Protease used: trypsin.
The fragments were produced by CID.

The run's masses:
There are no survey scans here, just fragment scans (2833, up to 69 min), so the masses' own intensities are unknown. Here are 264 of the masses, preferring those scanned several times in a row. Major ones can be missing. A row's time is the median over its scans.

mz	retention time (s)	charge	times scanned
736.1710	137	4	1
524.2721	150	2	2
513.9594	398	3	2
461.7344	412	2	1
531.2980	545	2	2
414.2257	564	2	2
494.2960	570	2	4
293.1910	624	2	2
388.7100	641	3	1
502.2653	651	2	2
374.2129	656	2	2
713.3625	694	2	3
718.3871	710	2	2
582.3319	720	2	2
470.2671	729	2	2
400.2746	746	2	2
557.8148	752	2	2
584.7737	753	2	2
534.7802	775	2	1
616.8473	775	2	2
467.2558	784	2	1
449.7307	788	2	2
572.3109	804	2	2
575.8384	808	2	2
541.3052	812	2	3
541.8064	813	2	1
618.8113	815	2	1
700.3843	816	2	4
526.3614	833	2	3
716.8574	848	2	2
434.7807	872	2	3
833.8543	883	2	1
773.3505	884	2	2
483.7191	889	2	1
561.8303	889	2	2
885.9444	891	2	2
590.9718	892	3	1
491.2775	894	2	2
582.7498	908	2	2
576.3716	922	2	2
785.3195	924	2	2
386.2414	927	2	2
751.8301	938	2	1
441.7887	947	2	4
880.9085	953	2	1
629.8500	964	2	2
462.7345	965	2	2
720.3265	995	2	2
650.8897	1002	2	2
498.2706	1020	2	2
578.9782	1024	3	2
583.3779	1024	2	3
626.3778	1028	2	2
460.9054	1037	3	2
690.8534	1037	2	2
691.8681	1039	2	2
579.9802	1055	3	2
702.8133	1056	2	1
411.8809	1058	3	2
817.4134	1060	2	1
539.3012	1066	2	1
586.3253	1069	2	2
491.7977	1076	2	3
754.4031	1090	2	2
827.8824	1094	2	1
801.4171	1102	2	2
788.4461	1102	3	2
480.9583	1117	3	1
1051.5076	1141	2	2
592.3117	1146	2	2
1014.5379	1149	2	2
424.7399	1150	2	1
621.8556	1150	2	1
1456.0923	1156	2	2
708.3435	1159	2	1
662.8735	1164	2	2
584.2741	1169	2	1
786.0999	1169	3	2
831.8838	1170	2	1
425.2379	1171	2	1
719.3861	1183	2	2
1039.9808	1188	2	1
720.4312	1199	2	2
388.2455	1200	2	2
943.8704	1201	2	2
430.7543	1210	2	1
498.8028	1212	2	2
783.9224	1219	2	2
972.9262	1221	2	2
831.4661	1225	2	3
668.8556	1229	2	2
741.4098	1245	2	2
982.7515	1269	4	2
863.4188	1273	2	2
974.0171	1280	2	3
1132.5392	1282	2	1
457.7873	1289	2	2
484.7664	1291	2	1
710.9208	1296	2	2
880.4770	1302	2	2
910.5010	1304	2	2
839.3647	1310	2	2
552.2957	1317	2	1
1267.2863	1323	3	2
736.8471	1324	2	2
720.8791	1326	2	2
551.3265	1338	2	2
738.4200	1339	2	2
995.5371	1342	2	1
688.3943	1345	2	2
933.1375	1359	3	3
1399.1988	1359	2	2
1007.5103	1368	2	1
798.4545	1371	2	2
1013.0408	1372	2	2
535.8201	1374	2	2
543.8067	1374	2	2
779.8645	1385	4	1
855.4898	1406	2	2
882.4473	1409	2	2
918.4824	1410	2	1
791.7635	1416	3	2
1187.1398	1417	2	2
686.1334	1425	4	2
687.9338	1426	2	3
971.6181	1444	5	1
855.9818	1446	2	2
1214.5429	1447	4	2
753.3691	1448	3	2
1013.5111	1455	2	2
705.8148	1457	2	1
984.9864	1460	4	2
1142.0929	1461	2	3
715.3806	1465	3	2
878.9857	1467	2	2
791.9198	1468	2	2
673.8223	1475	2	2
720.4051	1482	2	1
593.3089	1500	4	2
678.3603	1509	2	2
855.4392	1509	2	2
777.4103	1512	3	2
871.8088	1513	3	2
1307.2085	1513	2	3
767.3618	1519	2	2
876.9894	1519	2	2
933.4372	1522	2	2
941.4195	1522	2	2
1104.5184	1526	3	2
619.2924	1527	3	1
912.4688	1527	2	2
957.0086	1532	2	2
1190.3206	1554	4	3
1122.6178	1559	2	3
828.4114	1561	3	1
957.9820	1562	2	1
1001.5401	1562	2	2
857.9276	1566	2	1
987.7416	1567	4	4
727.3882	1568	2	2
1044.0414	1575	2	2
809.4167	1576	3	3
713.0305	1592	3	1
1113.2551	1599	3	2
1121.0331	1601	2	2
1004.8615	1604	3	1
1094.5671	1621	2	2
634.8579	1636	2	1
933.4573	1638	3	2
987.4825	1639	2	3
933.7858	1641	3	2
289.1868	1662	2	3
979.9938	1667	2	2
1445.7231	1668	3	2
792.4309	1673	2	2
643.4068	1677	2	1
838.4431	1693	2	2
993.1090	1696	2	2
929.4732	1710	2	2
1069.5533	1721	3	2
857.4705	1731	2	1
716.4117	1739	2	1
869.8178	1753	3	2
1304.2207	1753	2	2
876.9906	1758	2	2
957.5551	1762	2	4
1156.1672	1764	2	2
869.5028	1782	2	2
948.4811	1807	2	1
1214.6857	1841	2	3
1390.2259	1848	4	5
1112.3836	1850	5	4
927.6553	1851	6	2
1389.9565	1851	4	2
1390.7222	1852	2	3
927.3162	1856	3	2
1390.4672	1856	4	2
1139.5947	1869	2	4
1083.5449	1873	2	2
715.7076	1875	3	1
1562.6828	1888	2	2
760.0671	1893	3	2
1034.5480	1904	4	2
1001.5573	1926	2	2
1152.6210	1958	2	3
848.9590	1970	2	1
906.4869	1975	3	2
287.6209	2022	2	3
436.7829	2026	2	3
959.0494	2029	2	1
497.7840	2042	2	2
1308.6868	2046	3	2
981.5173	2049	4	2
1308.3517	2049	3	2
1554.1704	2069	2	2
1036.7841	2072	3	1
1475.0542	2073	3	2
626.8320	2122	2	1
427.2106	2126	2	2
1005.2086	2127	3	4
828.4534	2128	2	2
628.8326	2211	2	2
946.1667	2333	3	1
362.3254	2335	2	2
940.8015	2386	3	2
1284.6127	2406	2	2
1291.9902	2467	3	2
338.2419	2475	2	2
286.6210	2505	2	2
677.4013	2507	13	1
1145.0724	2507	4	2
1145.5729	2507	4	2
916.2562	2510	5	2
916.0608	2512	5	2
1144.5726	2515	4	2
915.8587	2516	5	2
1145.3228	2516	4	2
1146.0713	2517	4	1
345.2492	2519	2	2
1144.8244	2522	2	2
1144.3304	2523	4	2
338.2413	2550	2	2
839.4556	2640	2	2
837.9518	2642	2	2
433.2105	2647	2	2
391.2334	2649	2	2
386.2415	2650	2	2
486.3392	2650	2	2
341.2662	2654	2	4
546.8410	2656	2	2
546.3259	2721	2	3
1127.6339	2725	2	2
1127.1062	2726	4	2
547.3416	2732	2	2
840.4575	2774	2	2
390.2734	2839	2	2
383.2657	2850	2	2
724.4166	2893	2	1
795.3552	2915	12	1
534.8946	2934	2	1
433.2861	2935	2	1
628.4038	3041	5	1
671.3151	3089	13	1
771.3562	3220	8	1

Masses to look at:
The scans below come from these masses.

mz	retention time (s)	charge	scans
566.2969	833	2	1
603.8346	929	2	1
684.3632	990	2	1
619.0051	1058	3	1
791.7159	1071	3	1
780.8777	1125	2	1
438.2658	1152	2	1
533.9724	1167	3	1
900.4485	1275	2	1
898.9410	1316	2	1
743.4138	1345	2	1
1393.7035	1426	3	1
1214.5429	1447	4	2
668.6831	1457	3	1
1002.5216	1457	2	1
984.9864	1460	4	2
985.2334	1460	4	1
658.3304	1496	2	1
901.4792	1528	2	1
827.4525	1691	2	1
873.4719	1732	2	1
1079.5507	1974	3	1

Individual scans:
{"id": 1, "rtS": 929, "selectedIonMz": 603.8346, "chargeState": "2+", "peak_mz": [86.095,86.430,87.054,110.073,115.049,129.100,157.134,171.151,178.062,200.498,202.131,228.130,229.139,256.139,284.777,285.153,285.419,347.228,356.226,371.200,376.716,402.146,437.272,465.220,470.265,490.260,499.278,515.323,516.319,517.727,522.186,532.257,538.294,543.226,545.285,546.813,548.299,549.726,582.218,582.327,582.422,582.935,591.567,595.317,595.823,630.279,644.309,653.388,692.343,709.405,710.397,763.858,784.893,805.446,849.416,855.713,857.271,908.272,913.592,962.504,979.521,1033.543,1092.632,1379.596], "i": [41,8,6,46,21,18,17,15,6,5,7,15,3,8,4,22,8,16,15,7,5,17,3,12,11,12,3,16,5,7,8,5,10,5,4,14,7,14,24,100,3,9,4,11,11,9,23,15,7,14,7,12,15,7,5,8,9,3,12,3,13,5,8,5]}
Fragment annotation: {"515.323": "y4+", "979.521": "y8+", "1092.632": "y9+", "546.813": "y9++", "228.130": "b2+", "545.285": "b5+", "692.343": "b6+", "962.504": "y8-NH3+", "538.294": "y9-NH3++", "87.054": "a1+", "595.317": "parent-NH3++", "86.095": "imm L/I", "595.823": "parent-NH3++ iso1"}
Likeliest peptide: NLM(ox)VAFQIVR, probability 0.85

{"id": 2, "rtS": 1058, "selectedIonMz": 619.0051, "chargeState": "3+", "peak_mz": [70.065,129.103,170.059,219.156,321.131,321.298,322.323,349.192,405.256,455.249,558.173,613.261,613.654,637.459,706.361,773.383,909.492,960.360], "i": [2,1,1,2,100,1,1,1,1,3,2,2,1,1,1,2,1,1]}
Fragment annotation: {"909.492": "y9+", "455.249": "y9++", "706.361": "b14++", "349.192": "a3+", "70.065": "imm P"}
Likeliest peptide: YRGNLAASLSGPHSIVGR, probability 0.60

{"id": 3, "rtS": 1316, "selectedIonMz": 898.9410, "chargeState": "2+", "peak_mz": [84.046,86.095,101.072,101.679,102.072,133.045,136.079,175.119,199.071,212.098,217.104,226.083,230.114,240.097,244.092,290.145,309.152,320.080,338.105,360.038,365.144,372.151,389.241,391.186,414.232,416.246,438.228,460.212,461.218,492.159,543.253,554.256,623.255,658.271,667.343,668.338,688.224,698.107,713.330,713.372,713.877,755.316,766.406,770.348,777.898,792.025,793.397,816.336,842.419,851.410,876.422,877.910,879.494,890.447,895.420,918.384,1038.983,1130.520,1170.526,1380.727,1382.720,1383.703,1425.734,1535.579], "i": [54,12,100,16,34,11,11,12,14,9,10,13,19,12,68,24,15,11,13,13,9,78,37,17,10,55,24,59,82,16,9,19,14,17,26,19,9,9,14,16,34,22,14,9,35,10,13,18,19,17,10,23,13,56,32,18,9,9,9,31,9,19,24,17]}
Fragment annotation: {"175.119": "y1+", "290.145": "y2+", "391.186": "y3+", "554.256": "y4+", "667.343": "y5+", "766.406": "y6+", "879.494": "y7+", "1425.734": "y12+", "713.372": "y12++", "244.092": "b2+", "372.151": "b3+", "918.384": "b8+", "226.083": "b2-H2O+", "86.095": "imm L/I", "101.072": "imm Q"}
Likeliest peptide: NEQPTGYQLVLYTDR, probability 0.99

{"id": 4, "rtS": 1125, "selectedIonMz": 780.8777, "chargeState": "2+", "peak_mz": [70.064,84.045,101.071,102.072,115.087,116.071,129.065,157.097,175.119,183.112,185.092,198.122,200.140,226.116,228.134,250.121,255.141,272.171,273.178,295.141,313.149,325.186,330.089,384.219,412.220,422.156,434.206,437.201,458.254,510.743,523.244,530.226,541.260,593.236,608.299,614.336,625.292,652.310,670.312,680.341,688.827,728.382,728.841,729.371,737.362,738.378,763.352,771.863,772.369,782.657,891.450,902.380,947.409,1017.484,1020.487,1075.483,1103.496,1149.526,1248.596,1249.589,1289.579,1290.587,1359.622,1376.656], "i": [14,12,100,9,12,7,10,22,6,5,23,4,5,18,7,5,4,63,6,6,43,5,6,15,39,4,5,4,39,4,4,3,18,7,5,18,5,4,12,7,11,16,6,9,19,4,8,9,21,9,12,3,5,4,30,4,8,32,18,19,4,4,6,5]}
Fragment annotation: {"175.119": "y1+", "272.171": "y2+", "458.254": "y3+", "614.336": "y5+", "728.382": "y6+", "891.450": "y7+", "1020.487": "y8+", "510.743": "y8++", "1149.526": "y9+", "1248.596": "y10+", "1376.656": "y11+", "688.827": "y11++", "737.362": "y12++", "185.092": "b2+", "313.149": "b3+", "412.220": "b4+", "541.260": "b5+", "670.312": "b6+", "947.409": "b8+", "1103.496": "b10+", "1289.579": "b11+", "255.141": "y2-NH3+", "1359.622": "y11-NH3+", "728.841": "y12-NH3++", "295.141": "b3-H2O+", "523.244": "b5-H2O+", "157.097": "a2+", "771.863": "parent-H2O++", "772.369": "parent-NH3++", "198.122": "int PQ-CO", "200.140": "int QV-CO", "226.116": "int PQ", "228.134": "int QV", "325.186": "int PQV", "422.156": "int EEY", "434.206": "int YNGV", "70.064": "imm P", "84.045": "imm E-H2O", "101.071": "imm Q", "1249.589": "y10+ iso1", "1290.587": "b11+ iso1"}
Likeliest peptide: SPQVEEYNGVWPR, probability 0.99

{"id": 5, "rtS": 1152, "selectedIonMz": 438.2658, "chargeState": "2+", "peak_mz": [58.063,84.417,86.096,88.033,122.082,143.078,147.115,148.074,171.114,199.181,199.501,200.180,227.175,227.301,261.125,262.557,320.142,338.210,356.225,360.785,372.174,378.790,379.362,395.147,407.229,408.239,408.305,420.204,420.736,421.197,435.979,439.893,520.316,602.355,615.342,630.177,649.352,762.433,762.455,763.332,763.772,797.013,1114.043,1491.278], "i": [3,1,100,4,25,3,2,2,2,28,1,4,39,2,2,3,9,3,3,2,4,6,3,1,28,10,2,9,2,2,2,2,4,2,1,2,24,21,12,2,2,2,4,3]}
Fragment annotation: {"147.115": "y1+", "407.229": "y3+", "520.316": "y4+", "649.352": "y5+", "762.433": "y6+", "227.175": "b2+", "356.225": "b3+", "338.210": "b3-H2O+", "199.181": "a2+", "261.125": "int PY", "86.096": "imm L/I"}
Likeliest peptide: ILEIPYK, probability 0.95

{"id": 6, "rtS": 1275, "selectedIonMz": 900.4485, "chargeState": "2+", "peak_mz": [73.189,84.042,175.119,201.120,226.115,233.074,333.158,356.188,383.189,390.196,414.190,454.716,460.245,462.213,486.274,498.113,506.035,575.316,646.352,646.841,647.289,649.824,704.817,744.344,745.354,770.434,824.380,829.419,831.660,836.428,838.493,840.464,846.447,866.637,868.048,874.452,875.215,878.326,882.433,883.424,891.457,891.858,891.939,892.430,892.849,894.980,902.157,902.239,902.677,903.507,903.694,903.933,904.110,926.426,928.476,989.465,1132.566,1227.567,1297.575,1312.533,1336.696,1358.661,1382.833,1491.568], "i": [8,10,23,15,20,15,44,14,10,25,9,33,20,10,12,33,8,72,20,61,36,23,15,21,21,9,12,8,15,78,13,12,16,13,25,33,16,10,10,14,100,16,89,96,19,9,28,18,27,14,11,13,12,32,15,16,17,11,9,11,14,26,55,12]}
Fragment annotation: no ion series assigned
Likeliest peptide: unidentified

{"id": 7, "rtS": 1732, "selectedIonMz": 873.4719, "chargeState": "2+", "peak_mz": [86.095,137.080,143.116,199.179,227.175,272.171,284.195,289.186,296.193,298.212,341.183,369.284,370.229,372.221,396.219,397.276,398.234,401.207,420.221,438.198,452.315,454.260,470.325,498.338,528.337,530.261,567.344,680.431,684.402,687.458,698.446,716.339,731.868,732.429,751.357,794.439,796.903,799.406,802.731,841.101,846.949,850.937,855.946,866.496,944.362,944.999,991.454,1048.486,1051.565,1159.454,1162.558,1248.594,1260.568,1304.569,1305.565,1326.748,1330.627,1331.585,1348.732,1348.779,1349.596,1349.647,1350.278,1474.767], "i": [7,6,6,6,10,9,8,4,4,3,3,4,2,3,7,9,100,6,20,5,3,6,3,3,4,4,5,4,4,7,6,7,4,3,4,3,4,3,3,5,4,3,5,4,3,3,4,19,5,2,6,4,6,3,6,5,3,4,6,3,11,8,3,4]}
Fragment annotation: {"272.171": "y2+", "401.207": "y3+", "530.261": "y4+", "716.339": "y5+", "991.454": "y7+", "1048.486": "y8+", "1248.594": "y10+", "1349.647": "y11+", "731.868": "y12++", "227.175": "b2+", "284.195": "b3+", "397.276": "b4+", "498.338": "b5+", "698.446": "b7+", "1474.767": "b13+", "567.344": "b6-H2O+", "680.431": "b7-H2O+", "199.179": "a2+", "369.284": "a4+", "86.095": "imm L/I"}
Likeliest peptide: LLGLTSIGFQWEEPR, probability 0.90

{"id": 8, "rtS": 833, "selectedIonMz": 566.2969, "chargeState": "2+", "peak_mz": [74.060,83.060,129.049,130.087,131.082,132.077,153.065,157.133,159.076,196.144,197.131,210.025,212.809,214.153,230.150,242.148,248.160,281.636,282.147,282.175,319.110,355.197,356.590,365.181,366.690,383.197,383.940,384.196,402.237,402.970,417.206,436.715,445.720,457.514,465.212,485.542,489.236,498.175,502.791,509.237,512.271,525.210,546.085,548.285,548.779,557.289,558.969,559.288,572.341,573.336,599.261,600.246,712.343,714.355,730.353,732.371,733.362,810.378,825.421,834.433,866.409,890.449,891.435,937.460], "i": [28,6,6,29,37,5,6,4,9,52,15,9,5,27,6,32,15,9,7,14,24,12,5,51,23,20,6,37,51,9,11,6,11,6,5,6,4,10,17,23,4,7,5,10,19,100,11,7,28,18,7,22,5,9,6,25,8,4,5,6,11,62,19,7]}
Fragment annotation: {"248.160": "y2+", "402.237": "y4+", "572.341": "y6+", "732.371": "y7+", "366.690": "y7++", "417.206": "y8++", "890.449": "y9+", "445.720": "y9++", "242.148": "b2+", "730.353": "b7+", "130.087": "y1-NH3+", "230.150": "y2-H2O+", "714.355": "y7-H2O+", "436.715": "y9-H2O++", "282.147": "b3-NH3+", "383.197": "b4-NH3+", "599.261": "b6-H2O+", "600.246": "b6-NH3+", "712.343": "b7-H2O+", "810.378": "b8-NH3+", "866.409": "b9-H2O+", "214.153": "a2+", "557.289": "parent-H2O++", "131.082": "int GT-CO", "159.076": "int GT", "74.060": "imm T"}
Likeliest peptide: QIGTC(cam)GLPGTK, probability 0.99

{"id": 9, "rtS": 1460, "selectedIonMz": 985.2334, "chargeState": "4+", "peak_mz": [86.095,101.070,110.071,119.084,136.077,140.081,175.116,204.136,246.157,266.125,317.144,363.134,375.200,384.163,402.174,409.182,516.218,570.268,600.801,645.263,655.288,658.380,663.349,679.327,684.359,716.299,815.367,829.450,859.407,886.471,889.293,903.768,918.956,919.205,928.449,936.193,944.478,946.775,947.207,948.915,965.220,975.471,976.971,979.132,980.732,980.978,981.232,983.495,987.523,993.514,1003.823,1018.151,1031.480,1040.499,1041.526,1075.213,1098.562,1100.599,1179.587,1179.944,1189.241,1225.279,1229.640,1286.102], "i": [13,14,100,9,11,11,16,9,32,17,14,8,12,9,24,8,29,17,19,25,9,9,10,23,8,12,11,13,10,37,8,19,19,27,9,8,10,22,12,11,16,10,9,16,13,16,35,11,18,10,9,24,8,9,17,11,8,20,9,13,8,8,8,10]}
Fragment annotation: {"175.116": "y1+", "246.157": "y2+", "375.200": "y3+", "658.380": "y6+", "829.450": "y8+", "886.471": "y9+", "987.523": "y10+", "1100.599": "y11+", "1229.640": "y12+", "903.768": "y24+++", "1003.823": "y27+++", "1041.526": "y28+++", "918.956": "y33++++", "402.174": "b3+", "516.218": "b4+", "645.263": "b5+", "716.299": "b6+", "815.367": "b7+", "928.449": "b8+", "679.327": "b12++", "1286.102": "b22++", "384.163": "b3-H2O+", "570.268": "b10-H2O++", "1031.480": "b18-NH3++", "980.732": "parent-NH3++++", "266.125": "int HQ", "86.095": "imm L/I", "101.070": "imm Q", "110.071": "imm H", "136.077": "imm Y", "919.205": "y33++++ iso1", "980.978": "parent-NH3++++ iso1", "981.232": "parent-NH3++++ iso2"}
Likeliest peptide: YTHNEAVITQAEVEEVHQFTPFHEITGGNAIVEAR at M+1, probability 0.80; else YTHNEAVITQAEVEEVHQ(deam)FTPFHEITGGNAIVEAR, probability 0.05
The extra dalton could be deamidation or an isotope peak.

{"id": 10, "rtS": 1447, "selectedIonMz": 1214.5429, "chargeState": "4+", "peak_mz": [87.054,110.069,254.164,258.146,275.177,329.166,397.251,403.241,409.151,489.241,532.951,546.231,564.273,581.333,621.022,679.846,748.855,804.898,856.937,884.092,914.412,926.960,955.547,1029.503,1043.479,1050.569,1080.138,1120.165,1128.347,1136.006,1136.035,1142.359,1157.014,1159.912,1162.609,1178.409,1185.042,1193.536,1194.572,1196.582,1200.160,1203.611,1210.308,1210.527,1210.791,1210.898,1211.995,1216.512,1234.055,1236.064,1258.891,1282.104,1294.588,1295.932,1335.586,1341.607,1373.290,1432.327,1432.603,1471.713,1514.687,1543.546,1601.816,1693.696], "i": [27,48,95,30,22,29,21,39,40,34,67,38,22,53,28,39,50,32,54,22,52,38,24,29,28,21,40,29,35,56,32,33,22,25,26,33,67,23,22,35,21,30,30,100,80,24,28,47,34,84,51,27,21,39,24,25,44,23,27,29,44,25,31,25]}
Fragment annotation: {"1335.586": "y10+", "914.412": "y14++", "1236.064": "y20++", "254.164": "b2+", "1471.713": "b12+", "804.898": "b13++", "1136.035": "b18++", "1514.687": "b25++", "258.146": "y2-NH3+", "546.231": "y4-NH3+", "564.273": "b9-NH3++", "1341.607": "b11-NH3+", "1282.104": "b21-H2O++", "1210.308": "parent-NH3++++", "110.069": "imm H"}
Likeliest peptide: RPPNC(cam)DIYKDVLHC(cam)TNTWNPVC(cam)ATDDITYHNIC(cam)TFC(cam)QQK, probability 0.60

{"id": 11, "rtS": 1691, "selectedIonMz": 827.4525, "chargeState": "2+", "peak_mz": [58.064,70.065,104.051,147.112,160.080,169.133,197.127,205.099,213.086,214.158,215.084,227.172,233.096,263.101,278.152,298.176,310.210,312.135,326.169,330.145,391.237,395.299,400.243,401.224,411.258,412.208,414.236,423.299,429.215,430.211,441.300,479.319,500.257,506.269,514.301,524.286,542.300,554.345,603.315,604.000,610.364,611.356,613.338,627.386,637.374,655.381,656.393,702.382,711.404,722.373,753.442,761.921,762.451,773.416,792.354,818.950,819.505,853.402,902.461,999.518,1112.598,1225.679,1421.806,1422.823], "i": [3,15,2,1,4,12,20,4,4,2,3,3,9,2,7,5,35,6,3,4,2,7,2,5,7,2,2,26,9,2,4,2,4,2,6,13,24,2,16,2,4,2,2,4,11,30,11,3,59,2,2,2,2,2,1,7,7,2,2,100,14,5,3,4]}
Fragment annotation: {"147.112": "y1+", "278.152": "y2+", "391.237": "y3+", "506.269": "y4+", "603.315": "y5+", "702.382": "y6+", "773.416": "y7+", "902.461": "y8+", "999.518": "y9+", "500.257": "y9++", "1112.598": "y10+", "1225.679": "y11+", "613.338": "y11++", "1421.806": "y13+", "711.404": "y13++", "761.921": "y14++", "233.096": "b2+", "330.145": "b3+", "429.215": "b4+", "542.300": "b5+", "655.381": "b6+", "215.084": "b2-H2O+", "312.135": "b3-H2O+", "524.286": "b5-H2O+", "637.374": "b6-H2O+", "205.099": "a2+", "514.301": "a5+", "627.386": "a6+", "818.950": "parent-NH3++", "169.133": "int PV-CO", "197.127": "int PV", "213.086": "int PD", "298.176": "int TPV", "310.210": "int PVL", "326.169": "int PDI", "411.258": "int TPVL", "70.065": "imm P", "104.051": "imm M"}
Likeliest peptide: MTPVLLPEAVPDIMK, probability 0.99

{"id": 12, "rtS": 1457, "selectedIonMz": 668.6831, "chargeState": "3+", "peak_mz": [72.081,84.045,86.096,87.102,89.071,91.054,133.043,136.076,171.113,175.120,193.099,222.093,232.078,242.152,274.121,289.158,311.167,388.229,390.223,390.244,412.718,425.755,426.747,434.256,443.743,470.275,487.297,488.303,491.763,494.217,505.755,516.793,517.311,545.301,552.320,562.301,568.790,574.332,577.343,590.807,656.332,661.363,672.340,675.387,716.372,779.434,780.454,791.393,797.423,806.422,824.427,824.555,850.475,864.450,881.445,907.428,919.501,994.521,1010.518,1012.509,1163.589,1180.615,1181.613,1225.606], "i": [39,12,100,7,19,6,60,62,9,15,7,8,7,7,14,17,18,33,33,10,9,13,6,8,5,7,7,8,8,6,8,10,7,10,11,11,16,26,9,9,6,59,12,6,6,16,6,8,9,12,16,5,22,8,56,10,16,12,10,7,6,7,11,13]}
Fragment annotation: {"175.120": "y1+", "289.158": "y2+", "388.229": "y3+", "487.297": "y4+", "574.332": "y5+", "661.363": "y6+", "824.427": "y7+", "412.718": "y7++", "881.445": "y8+", "994.521": "y9+", "1225.606": "y11+", "311.167": "b3+", "552.320": "b5+", "779.434": "b7+", "850.475": "b8+", "1010.518": "b9+", "1180.615": "b11+", "470.275": "y4-NH3+", "806.422": "y7-H2O+", "568.790": "y10-H2O++", "1163.589": "b11-NH3+", "171.113": "int VA", "242.152": "int LQ", "274.121": "int C(cam)L", "72.081": "imm V", "84.045": "imm Q-NH3", "86.096": "imm L/I", "133.043": "imm C(cam)", "136.076": "imm Y", "1181.613": "b11+ iso1"}
Likeliest peptide: NPVLQQVAC(cam)LGYSSVVNR, probability 0.99

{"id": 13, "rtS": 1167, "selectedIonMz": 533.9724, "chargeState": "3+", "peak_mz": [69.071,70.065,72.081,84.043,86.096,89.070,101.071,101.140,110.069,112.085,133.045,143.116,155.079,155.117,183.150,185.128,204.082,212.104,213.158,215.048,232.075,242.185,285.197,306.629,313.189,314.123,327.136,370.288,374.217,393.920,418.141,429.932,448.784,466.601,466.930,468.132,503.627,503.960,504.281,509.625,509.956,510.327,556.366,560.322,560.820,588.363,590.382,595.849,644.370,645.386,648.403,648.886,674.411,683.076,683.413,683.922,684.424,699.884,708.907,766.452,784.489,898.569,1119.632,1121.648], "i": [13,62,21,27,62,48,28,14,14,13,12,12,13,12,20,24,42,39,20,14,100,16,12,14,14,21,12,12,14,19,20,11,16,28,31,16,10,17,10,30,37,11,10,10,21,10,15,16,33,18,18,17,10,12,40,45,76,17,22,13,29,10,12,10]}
Fragment annotation: {"588.363": "y5+", "1119.632": "y10+", "560.322": "y10++", "595.849": "y11++", "644.370": "y12++", "185.128": "b2+", "313.189": "b3+", "242.185": "y2-H2O+", "684.424": "y6-NH3+", "699.884": "y13-NH3++", "285.197": "a3+", "70.065": "imm P", "84.043": "imm E-H2O", "86.096": "imm L/I", "101.071": "imm Q"}
Likeliest peptide: LAQPAPYSAIKEAIK, probability 0.90

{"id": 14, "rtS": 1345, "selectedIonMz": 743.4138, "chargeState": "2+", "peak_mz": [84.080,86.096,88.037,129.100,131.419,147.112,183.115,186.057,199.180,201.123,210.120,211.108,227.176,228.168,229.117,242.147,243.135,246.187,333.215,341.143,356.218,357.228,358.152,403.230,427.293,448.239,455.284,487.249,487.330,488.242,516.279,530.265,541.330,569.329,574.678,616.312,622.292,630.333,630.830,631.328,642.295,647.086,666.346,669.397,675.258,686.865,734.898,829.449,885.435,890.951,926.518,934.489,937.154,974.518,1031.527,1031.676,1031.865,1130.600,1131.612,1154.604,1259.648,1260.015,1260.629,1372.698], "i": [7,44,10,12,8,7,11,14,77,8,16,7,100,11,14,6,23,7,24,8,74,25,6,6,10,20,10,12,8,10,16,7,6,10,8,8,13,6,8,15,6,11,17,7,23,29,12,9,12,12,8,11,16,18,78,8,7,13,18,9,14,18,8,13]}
Fragment annotation: {"147.112": "y1+", "333.215": "y3+", "448.239": "y4+", "974.518": "y9+", "1031.527": "y10+", "516.279": "y10++", "1130.600": "y11+", "1259.648": "y12+", "630.333": "y12++", "686.865": "y13++", "227.176": "b2+", "356.218": "b3+", "455.284": "b4+", "569.329": "b6+", "666.346": "b7-H2O+", "199.180": "a2+", "427.293": "a4+", "734.898": "parent-NH3++", "201.123": "int EV-CO", "211.108": "int EV-H2O", "229.117": "int EV", "243.135": "int LE", "84.080": "imm K-NH3", "86.096": "imm L/I", "630.830": "y12++ iso1"}
Likeliest peptide: LLEVGGDLQLDSVK, probability 0.99

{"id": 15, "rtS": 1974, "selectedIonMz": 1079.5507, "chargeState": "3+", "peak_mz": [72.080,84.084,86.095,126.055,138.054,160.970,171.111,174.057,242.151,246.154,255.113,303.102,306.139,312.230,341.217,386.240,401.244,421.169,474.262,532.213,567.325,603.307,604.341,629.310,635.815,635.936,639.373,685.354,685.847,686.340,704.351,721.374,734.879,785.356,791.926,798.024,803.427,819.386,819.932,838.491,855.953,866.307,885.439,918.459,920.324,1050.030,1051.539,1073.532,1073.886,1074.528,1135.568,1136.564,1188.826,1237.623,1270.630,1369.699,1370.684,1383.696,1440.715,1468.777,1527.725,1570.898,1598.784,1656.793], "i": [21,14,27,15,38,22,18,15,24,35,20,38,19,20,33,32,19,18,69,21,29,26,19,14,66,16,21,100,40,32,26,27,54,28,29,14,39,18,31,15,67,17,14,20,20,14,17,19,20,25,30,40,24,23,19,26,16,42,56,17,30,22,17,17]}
Fragment annotation: {"246.154": "y2+", "474.262": "y4+", "603.307": "y5+", "704.351": "y6+", "803.427": "y7+", "1135.568": "y10+", "1383.696": "y12+", "1440.715": "y13+", "1527.725": "y14+", "1598.784": "y15+", "174.057": "b1+", "303.102": "b2+", "532.213": "b4+", "785.356": "b6+", "1270.630": "b10+", "635.815": "b10++", "1369.699": "b11+", "685.354": "b11++", "1468.777": "b12+", "734.879": "b12++", "819.932": "b14++", "1051.539": "b19++", "686.340": "y6-H2O+", "819.386": "y16-H2O++", "918.459": "b17-H2O++", "1073.532": "parent-H2O+++", "1073.886": "parent-NH3+++", "171.111": "int LG", "242.151": "int QL", "312.230": "int LVV", "341.217": "int QLV", "72.080": "imm V", "86.095": "imm L/I", "1136.564": "y10+ iso1"}
Likeliest peptide: (ac)-METQPRPFQLVVLGASGFTGQFVTEEVAR, probability 0.99

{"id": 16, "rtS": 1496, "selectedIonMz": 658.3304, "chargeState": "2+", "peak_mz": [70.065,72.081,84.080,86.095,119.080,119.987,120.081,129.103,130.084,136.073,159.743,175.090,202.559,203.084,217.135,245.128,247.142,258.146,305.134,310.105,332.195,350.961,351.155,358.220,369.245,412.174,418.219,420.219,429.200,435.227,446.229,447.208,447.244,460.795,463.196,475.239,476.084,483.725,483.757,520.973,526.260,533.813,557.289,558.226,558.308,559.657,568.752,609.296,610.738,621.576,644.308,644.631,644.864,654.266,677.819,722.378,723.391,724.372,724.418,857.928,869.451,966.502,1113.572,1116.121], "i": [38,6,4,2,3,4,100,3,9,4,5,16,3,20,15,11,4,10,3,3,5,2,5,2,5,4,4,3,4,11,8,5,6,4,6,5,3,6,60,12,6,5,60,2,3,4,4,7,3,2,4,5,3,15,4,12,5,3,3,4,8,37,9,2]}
Fragment annotation: {"332.195": "y3+", "446.229": "y4+", "609.296": "y5+", "722.378": "y6+", "869.451": "y7+", "435.227": "y7++", "966.502": "y8+", "483.757": "y8++", "1113.572": "y9+", "557.289": "y9++", "203.084": "b2+", "447.208": "b4+", "129.103": "y1-H2O+", "130.084": "y1-NH3+", "258.146": "y2-NH3+", "475.239": "y8-NH3++", "429.200": "b4-H2O+", "175.090": "a2+", "217.135": "int FP-CO", "245.128": "int FP", "247.142": "int VF", "463.196": "int YNGQ", "70.065": "imm P", "72.081": "imm V", "84.080": "imm K-NH3", "86.095": "imm L/I", "120.081": "imm F", "136.073": "imm Y"}
Likeliest peptide: CVFPFIYNGQK, probability 0.99

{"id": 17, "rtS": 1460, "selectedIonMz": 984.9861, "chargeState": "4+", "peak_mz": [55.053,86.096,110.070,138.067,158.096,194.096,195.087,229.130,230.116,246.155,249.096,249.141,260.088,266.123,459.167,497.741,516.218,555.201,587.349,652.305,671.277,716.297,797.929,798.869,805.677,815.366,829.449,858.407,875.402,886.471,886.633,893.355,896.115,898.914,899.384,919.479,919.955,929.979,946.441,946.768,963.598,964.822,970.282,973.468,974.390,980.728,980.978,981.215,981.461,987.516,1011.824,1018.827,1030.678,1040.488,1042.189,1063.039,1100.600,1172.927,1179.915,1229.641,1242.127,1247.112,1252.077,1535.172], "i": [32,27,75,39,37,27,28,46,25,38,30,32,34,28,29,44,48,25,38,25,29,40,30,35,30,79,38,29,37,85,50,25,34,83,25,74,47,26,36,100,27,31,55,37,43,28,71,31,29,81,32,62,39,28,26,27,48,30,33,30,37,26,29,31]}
Fragment annotation: {"246.155": "y2+", "587.349": "y5+", "829.449": "y8+", "886.471": "y9+", "987.516": "y10+", "1100.600": "y11+", "1229.641": "y12+", "929.979": "y17++", "516.218": "b4+", "716.297": "b6+", "815.366": "b7+", "946.441": "b24+++", "229.130": "y2-NH3+", "898.914": "b16-NH3++", "980.728": "parent-NH3++++", "86.096": "imm L/I", "110.070": "imm H", "946.768": "b24+++ iso1", "980.978": "parent-NH3++++ iso1"}
Likeliest peptide: YTHNEAVITQAEVEEVHQFTPFHEITGGNAIVEAR, probability 0.90

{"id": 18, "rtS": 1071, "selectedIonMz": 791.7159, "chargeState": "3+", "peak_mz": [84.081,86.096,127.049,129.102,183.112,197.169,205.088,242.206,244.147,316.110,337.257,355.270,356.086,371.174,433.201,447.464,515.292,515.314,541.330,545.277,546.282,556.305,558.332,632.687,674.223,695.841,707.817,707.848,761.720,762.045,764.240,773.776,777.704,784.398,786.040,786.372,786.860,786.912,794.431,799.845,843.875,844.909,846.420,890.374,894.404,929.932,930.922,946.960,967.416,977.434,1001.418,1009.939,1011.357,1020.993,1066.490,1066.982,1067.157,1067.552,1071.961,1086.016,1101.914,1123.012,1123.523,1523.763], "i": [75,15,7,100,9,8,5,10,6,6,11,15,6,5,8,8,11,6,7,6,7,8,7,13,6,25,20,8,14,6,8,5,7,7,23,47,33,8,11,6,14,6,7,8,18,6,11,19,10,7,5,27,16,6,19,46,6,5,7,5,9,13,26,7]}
Fragment annotation: {"967.416": "y7+", "1123.523": "y8+", "786.860": "y12++", "843.875": "y13++", "894.404": "y14++", "929.932": "y15++", "1009.939": "y16++", "1066.490": "y17++", "1123.012": "y18++", "355.270": "b3+", "515.292": "b4+", "1001.418": "y16-NH3++", "337.257": "b3-H2O+", "784.398": "b7-NH3+", "786.040": "parent-NH3+++", "371.174": "int PC(cam)I", "84.081": "imm K-NH3", "86.096": "imm L/I", "786.372": "parent-NH3+++ iso1", "1066.982": "y17++ iso1"}
Likeliest peptide: KLIC(cam)ATNGQTYRN(deam)PC(cam)IFC(cam)R, probability 0.45; else KLIC(cam)ATN(deam)GQTYRNPC(cam)IFC(cam)R, probability 0.40
Localization is not certain.

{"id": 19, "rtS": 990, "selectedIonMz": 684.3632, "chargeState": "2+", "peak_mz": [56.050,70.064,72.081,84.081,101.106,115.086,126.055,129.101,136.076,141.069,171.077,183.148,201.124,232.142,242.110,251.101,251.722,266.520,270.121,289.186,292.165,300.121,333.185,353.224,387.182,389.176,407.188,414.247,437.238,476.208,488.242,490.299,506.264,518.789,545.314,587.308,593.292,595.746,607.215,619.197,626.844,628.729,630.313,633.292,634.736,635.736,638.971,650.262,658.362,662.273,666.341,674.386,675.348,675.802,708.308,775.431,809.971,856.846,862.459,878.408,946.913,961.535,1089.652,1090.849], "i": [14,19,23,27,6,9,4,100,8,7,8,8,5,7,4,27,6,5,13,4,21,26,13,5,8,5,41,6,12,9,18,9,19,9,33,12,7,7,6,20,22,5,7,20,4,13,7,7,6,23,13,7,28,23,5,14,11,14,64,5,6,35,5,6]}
Fragment annotation: {"232.142": "y2+", "333.185": "y3+", "674.386": "y6+", "775.431": "y7+", "862.459": "y8+", "961.535": "y9+", "545.314": "y10++", "626.844": "y11++", "407.188": "b3+", "506.264": "b4+", "593.292": "b5+", "414.247": "y4-H2O+", "389.176": "b3-H2O+", "488.242": "b4-H2O+", "251.101": "a2+", "675.348": "parent-H2O++", "201.124": "int VT", "292.165": "int YK", "72.081": "imm V", "84.081": "imm K-NH3", "101.106": "imm K", "136.076": "imm Y"}
Likeliest peptide: DYKVSTELVTGR, probability 0.99

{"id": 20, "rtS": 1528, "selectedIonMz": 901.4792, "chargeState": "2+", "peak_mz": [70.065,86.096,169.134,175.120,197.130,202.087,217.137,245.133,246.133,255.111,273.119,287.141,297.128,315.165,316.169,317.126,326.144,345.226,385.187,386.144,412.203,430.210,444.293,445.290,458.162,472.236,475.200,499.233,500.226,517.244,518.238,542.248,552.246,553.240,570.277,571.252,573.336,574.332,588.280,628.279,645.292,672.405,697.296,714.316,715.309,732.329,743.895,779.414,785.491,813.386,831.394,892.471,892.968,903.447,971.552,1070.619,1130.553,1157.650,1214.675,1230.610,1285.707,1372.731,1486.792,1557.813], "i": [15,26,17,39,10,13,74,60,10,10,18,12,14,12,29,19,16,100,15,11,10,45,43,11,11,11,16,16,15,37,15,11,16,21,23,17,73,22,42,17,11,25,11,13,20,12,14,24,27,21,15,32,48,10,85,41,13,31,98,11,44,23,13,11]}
Fragment annotation: {"175.120": "y1+", "345.226": "y3+", "444.293": "y4+", "573.336": "y5+", "672.405": "y6+", "785.491": "y7+", "971.552": "y9+", "1070.619": "y10+", "1157.650": "y11+", "1214.675": "y12+", "1285.707": "y13+", "1372.731": "y14+", "1486.792": "y15+", "743.895": "y15++", "1557.813": "y16+", "779.414": "y16++", "245.133": "b2+", "316.169": "b3+", "430.210": "b4+", "517.244": "b5+", "588.280": "b6+", "645.292": "b7+", "732.329": "b8+", "831.394": "b9+", "1130.553": "b12+", "412.203": "b4-H2O+", "499.233": "b5-H2O+", "570.277": "b6-H2O+", "571.252": "b6-NH3+", "628.279": "b7-NH3+", "714.316": "b8-H2O+", "715.309": "b8-NH3+", "813.386": "b9-H2O+", "217.137": "a2+", "892.471": "parent-H2O++", "892.968": "parent-NH3++", "255.111": "int ANS-H2O", "273.119": "int ANS", "315.165": "int AGSV", "317.126": "int MAN", "86.096": "imm L/I"}
Likeliest peptide: LMANSAGSVADLVEVGIR, probability 0.99

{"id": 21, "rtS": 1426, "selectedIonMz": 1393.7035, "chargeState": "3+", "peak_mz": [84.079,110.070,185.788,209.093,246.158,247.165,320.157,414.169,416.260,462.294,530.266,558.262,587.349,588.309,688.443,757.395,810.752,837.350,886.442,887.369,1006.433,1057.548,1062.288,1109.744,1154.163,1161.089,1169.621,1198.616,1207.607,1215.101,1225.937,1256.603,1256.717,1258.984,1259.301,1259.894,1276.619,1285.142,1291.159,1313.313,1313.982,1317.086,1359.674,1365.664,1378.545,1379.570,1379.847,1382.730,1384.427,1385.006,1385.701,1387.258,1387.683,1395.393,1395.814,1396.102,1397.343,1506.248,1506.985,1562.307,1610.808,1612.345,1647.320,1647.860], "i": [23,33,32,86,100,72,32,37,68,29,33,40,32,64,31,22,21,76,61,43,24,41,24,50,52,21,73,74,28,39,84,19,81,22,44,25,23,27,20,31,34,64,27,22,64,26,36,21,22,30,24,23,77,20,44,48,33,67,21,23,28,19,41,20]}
Fragment annotation: {"246.158": "y2+", "587.349": "y5+", "1610.808": "y15+", "1291.159": "y23++", "1313.313": "y35+++", "757.395": "b6+", "886.442": "b7+", "1169.621": "b10+", "1161.089": "b20++", "1285.142": "b22++", "1647.320": "b28++", "1276.619": "b22-NH3++", "1387.683": "parent-H2O+++", "110.070": "imm H"}
Likeliest peptide: IKYTHNEAVITQAEVEEVHQ(deam)FTPFHEITGGNAIVEAR, probability 0.35; else IKYTHNEAVITQ(deam)AEVEEVHQFTPFHEITGGNAIVEAR, probability 0.15; else IKYTHNEAVITQAEVEEVHQFTPFHEITGGNAIVEAR at M+1, probability 0.10

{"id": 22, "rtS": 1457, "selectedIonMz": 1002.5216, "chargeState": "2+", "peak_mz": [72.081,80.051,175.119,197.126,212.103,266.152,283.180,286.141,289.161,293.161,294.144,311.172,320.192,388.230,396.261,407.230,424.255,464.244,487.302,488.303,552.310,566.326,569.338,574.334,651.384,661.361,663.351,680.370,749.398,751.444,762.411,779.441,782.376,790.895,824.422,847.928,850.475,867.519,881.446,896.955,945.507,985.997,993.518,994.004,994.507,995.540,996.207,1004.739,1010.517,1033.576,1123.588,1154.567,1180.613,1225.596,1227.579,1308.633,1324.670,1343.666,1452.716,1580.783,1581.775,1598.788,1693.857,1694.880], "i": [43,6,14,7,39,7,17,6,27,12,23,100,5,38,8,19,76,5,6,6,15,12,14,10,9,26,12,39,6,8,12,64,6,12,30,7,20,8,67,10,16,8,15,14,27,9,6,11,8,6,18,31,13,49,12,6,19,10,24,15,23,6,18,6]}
The same neutral mass as scan 12, at another charge and at about the same time. Shared peaks include that scan's y2+, y3+, y4+, y5+, y6+, y7+, y8+ and y11+.
Fragment annotation: {"175.119": "y1+", "289.161": "y2+", "388.230": "y3+", "487.302": "y4+", "574.334": "y5+", "661.361": "y6+", "824.422": "y7+", "881.446": "y8+", "1154.567": "y10+", "1225.596": "y11+", "1324.670": "y12+", "1452.716": "y13+", "1580.783": "y14+", "790.895": "y14++", "1693.857": "y15+", "896.955": "y16++", "945.507": "y17++", "212.103": "b2+", "311.172": "b3+", "424.255": "b4+", "552.310": "b5+", "680.370": "b6+", "779.441": "b7+", "850.475": "b8+", "1010.517": "b9+", "1123.588": "b10+", "1180.613": "b11+", "1343.666": "b12+", "782.376": "y14-NH3++", "293.161": "b3-H2O+", "294.144": "b3-NH3+", "407.230": "b4-NH3+", "663.351": "b6-NH3+", "762.411": "b7-NH3+", "1598.788": "b15-H2O+", "283.180": "a3+", "396.261": "a4+", "751.444": "a7+", "993.518": "parent-H2O++", "994.004": "parent-NH3++", "566.326": "int PVLQQ", "72.081": "imm V", "994.507": "parent-NH3++ iso1", "1581.775": "y14+ iso1"}
Likeliest peptide: NPVLQQVAC(cam)LGYSSVVNR, probability 0.99

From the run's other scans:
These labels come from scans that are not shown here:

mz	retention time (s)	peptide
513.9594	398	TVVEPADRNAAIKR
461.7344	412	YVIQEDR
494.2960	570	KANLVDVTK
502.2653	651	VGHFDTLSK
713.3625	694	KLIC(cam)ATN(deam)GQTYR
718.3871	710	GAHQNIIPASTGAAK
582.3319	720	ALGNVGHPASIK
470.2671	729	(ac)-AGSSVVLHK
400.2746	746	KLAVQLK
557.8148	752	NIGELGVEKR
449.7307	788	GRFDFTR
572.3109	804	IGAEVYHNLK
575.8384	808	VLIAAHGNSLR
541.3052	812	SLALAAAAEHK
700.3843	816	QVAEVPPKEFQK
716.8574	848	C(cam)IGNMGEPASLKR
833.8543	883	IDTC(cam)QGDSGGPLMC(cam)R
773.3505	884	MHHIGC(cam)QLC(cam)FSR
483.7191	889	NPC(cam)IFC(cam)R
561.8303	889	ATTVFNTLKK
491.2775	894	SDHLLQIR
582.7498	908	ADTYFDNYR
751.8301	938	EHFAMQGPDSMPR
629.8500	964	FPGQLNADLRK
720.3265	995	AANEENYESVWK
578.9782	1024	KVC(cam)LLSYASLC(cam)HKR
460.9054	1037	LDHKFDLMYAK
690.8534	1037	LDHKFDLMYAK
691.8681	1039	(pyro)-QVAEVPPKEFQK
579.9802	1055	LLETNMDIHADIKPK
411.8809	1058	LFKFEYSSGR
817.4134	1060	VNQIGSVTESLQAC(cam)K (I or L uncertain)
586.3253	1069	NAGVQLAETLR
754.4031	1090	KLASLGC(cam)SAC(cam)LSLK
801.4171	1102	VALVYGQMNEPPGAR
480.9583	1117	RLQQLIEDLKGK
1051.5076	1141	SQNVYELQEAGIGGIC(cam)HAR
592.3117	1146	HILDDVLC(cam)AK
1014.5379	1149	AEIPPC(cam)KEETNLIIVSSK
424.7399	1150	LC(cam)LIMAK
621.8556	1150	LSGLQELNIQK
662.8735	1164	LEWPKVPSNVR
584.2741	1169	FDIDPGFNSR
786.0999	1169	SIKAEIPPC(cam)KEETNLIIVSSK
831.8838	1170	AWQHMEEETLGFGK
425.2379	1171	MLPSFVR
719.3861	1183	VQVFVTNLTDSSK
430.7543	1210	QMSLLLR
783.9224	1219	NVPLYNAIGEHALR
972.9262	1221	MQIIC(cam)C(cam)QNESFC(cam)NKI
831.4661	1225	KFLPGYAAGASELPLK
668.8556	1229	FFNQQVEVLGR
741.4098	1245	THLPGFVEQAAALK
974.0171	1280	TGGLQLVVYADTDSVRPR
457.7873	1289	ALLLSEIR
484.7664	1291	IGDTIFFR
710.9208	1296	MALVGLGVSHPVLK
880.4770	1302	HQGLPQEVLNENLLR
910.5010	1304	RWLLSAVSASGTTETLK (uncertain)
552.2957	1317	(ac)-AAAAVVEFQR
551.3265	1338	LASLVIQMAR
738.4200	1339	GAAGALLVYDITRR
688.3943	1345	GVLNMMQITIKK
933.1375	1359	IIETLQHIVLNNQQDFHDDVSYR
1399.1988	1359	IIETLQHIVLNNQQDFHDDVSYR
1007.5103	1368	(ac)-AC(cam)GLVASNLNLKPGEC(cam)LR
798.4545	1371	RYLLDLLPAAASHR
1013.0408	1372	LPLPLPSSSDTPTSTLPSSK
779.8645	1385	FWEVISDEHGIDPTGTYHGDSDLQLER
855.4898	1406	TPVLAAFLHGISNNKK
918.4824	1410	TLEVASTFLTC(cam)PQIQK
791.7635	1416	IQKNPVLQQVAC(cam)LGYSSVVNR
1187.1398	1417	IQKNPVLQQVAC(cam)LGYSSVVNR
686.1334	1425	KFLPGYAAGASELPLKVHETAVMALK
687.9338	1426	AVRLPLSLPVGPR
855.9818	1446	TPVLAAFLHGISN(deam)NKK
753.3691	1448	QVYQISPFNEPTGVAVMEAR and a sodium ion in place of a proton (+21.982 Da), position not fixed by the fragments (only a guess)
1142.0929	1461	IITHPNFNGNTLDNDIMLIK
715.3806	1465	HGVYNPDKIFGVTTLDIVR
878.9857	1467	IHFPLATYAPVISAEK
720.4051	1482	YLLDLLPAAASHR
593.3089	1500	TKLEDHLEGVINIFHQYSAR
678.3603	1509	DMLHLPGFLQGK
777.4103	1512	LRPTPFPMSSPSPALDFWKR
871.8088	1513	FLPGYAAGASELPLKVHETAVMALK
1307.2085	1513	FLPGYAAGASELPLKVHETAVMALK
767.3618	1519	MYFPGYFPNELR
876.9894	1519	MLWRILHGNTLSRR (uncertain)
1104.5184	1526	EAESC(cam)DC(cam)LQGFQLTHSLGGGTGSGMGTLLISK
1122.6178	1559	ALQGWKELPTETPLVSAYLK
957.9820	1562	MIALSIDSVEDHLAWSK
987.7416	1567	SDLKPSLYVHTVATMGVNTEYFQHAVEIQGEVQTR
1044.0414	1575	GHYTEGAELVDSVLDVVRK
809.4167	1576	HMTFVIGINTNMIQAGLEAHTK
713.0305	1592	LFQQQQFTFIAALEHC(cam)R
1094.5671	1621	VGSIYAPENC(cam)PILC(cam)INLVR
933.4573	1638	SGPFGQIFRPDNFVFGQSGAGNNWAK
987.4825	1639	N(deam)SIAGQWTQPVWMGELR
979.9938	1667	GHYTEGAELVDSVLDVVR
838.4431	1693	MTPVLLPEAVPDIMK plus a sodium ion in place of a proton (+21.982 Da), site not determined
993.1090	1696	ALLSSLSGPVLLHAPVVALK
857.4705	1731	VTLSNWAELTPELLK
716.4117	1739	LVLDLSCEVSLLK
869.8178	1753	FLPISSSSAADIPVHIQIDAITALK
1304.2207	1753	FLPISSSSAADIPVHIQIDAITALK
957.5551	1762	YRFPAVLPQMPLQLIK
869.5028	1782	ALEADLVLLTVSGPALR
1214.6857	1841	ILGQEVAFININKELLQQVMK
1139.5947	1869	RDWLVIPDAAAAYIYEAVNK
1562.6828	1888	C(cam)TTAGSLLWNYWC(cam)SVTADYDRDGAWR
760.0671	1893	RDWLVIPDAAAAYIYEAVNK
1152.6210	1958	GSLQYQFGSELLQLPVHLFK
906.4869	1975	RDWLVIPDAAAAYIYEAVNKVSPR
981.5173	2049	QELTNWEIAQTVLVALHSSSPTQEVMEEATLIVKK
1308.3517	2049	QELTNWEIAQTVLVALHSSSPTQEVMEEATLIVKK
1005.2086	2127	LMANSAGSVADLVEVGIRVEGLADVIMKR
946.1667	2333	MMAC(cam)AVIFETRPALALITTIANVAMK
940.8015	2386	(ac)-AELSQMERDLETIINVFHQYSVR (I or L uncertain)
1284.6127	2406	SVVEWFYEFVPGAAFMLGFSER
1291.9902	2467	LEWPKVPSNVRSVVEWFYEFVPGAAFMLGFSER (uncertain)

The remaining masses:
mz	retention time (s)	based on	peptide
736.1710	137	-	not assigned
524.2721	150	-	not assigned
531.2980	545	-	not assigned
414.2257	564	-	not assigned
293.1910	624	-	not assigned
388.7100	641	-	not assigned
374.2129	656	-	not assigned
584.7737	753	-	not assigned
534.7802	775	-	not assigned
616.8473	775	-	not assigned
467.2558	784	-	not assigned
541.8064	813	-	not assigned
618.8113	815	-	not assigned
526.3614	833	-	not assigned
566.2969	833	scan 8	QIGTC(cam)GLPGTK
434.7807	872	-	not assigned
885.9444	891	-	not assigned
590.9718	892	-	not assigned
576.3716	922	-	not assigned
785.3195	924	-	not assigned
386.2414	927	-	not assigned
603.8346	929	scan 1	NLM(ox)VAFQIVR
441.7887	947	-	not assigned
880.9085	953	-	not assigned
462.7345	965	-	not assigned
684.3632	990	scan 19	DYKVSTELVTGR
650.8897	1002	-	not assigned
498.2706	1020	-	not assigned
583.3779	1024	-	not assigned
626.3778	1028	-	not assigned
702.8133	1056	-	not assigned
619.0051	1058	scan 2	YRGNLAASLSGPHSIVGR (uncertain)
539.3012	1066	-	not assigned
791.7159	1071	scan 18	KLIC(cam)ATNGQTYRN(deam)PC(cam)IFC(cam)R (site uncertain)
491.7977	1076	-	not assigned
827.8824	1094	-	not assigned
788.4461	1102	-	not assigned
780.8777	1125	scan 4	SPQVEEYNGVWPR
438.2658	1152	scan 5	ILEIPYK
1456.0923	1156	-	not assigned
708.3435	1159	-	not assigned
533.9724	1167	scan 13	LAQPAPYSAIKEAIK
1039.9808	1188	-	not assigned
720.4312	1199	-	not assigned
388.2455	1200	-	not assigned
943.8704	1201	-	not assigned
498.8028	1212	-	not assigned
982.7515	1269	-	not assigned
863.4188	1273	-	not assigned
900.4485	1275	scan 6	not assigned
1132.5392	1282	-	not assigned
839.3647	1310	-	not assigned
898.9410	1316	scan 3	NEQPTGYQLVLYTDR
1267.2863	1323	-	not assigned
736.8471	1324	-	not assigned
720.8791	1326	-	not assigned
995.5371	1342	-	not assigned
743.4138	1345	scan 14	LLEVGGDLQLDSVK
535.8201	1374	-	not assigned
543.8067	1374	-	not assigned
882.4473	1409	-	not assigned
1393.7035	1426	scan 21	IKYTHNEAVITQAEVEEVHQ(deam)FTPFHEITGGNAIVEAR (only a guess)
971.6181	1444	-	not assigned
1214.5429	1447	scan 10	RPPNC(cam)DIYKDVLHC(cam)TNTWNPVC(cam)ATDDITYHNIC(cam)TFC(cam)QQK (uncertain)
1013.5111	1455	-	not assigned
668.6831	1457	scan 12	NPVLQQVAC(cam)LGYSSVVNR
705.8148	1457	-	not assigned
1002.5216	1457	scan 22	NPVLQQVAC(cam)LGYSSVVNR
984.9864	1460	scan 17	YTHNEAVITQAEVEEVHQFTPFHEITGGNAIVEAR
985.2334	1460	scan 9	YTHNEAVITQAEVEEVHQFTPFHEITGGNAIVEAR at M+1 (uncertain)
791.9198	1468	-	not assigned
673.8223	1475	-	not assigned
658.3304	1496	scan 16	CVFPFIYNGQK
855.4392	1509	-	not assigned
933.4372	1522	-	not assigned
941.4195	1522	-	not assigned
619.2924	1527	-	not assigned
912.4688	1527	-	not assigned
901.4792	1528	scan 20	LMANSAGSVADLVEVGIR
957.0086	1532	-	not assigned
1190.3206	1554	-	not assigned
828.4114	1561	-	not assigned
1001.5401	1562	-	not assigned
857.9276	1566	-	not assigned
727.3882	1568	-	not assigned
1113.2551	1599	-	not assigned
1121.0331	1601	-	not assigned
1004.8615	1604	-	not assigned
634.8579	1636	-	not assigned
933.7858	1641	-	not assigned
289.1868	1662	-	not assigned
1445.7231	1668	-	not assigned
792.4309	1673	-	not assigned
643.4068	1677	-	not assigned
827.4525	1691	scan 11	MTPVLLPEAVPDIMK
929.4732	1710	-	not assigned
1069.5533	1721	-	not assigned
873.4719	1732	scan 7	LLGLTSIGFQWEEPR
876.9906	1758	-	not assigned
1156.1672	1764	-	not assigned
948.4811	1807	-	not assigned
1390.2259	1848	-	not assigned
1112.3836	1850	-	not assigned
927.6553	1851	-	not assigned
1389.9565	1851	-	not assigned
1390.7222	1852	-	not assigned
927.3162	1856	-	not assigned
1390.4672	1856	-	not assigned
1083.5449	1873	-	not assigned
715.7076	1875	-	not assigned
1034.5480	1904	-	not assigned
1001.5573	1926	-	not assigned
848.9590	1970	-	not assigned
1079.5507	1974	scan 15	(ac)-METQPRPFQLVVLGASGFTGQFVTEEVAR
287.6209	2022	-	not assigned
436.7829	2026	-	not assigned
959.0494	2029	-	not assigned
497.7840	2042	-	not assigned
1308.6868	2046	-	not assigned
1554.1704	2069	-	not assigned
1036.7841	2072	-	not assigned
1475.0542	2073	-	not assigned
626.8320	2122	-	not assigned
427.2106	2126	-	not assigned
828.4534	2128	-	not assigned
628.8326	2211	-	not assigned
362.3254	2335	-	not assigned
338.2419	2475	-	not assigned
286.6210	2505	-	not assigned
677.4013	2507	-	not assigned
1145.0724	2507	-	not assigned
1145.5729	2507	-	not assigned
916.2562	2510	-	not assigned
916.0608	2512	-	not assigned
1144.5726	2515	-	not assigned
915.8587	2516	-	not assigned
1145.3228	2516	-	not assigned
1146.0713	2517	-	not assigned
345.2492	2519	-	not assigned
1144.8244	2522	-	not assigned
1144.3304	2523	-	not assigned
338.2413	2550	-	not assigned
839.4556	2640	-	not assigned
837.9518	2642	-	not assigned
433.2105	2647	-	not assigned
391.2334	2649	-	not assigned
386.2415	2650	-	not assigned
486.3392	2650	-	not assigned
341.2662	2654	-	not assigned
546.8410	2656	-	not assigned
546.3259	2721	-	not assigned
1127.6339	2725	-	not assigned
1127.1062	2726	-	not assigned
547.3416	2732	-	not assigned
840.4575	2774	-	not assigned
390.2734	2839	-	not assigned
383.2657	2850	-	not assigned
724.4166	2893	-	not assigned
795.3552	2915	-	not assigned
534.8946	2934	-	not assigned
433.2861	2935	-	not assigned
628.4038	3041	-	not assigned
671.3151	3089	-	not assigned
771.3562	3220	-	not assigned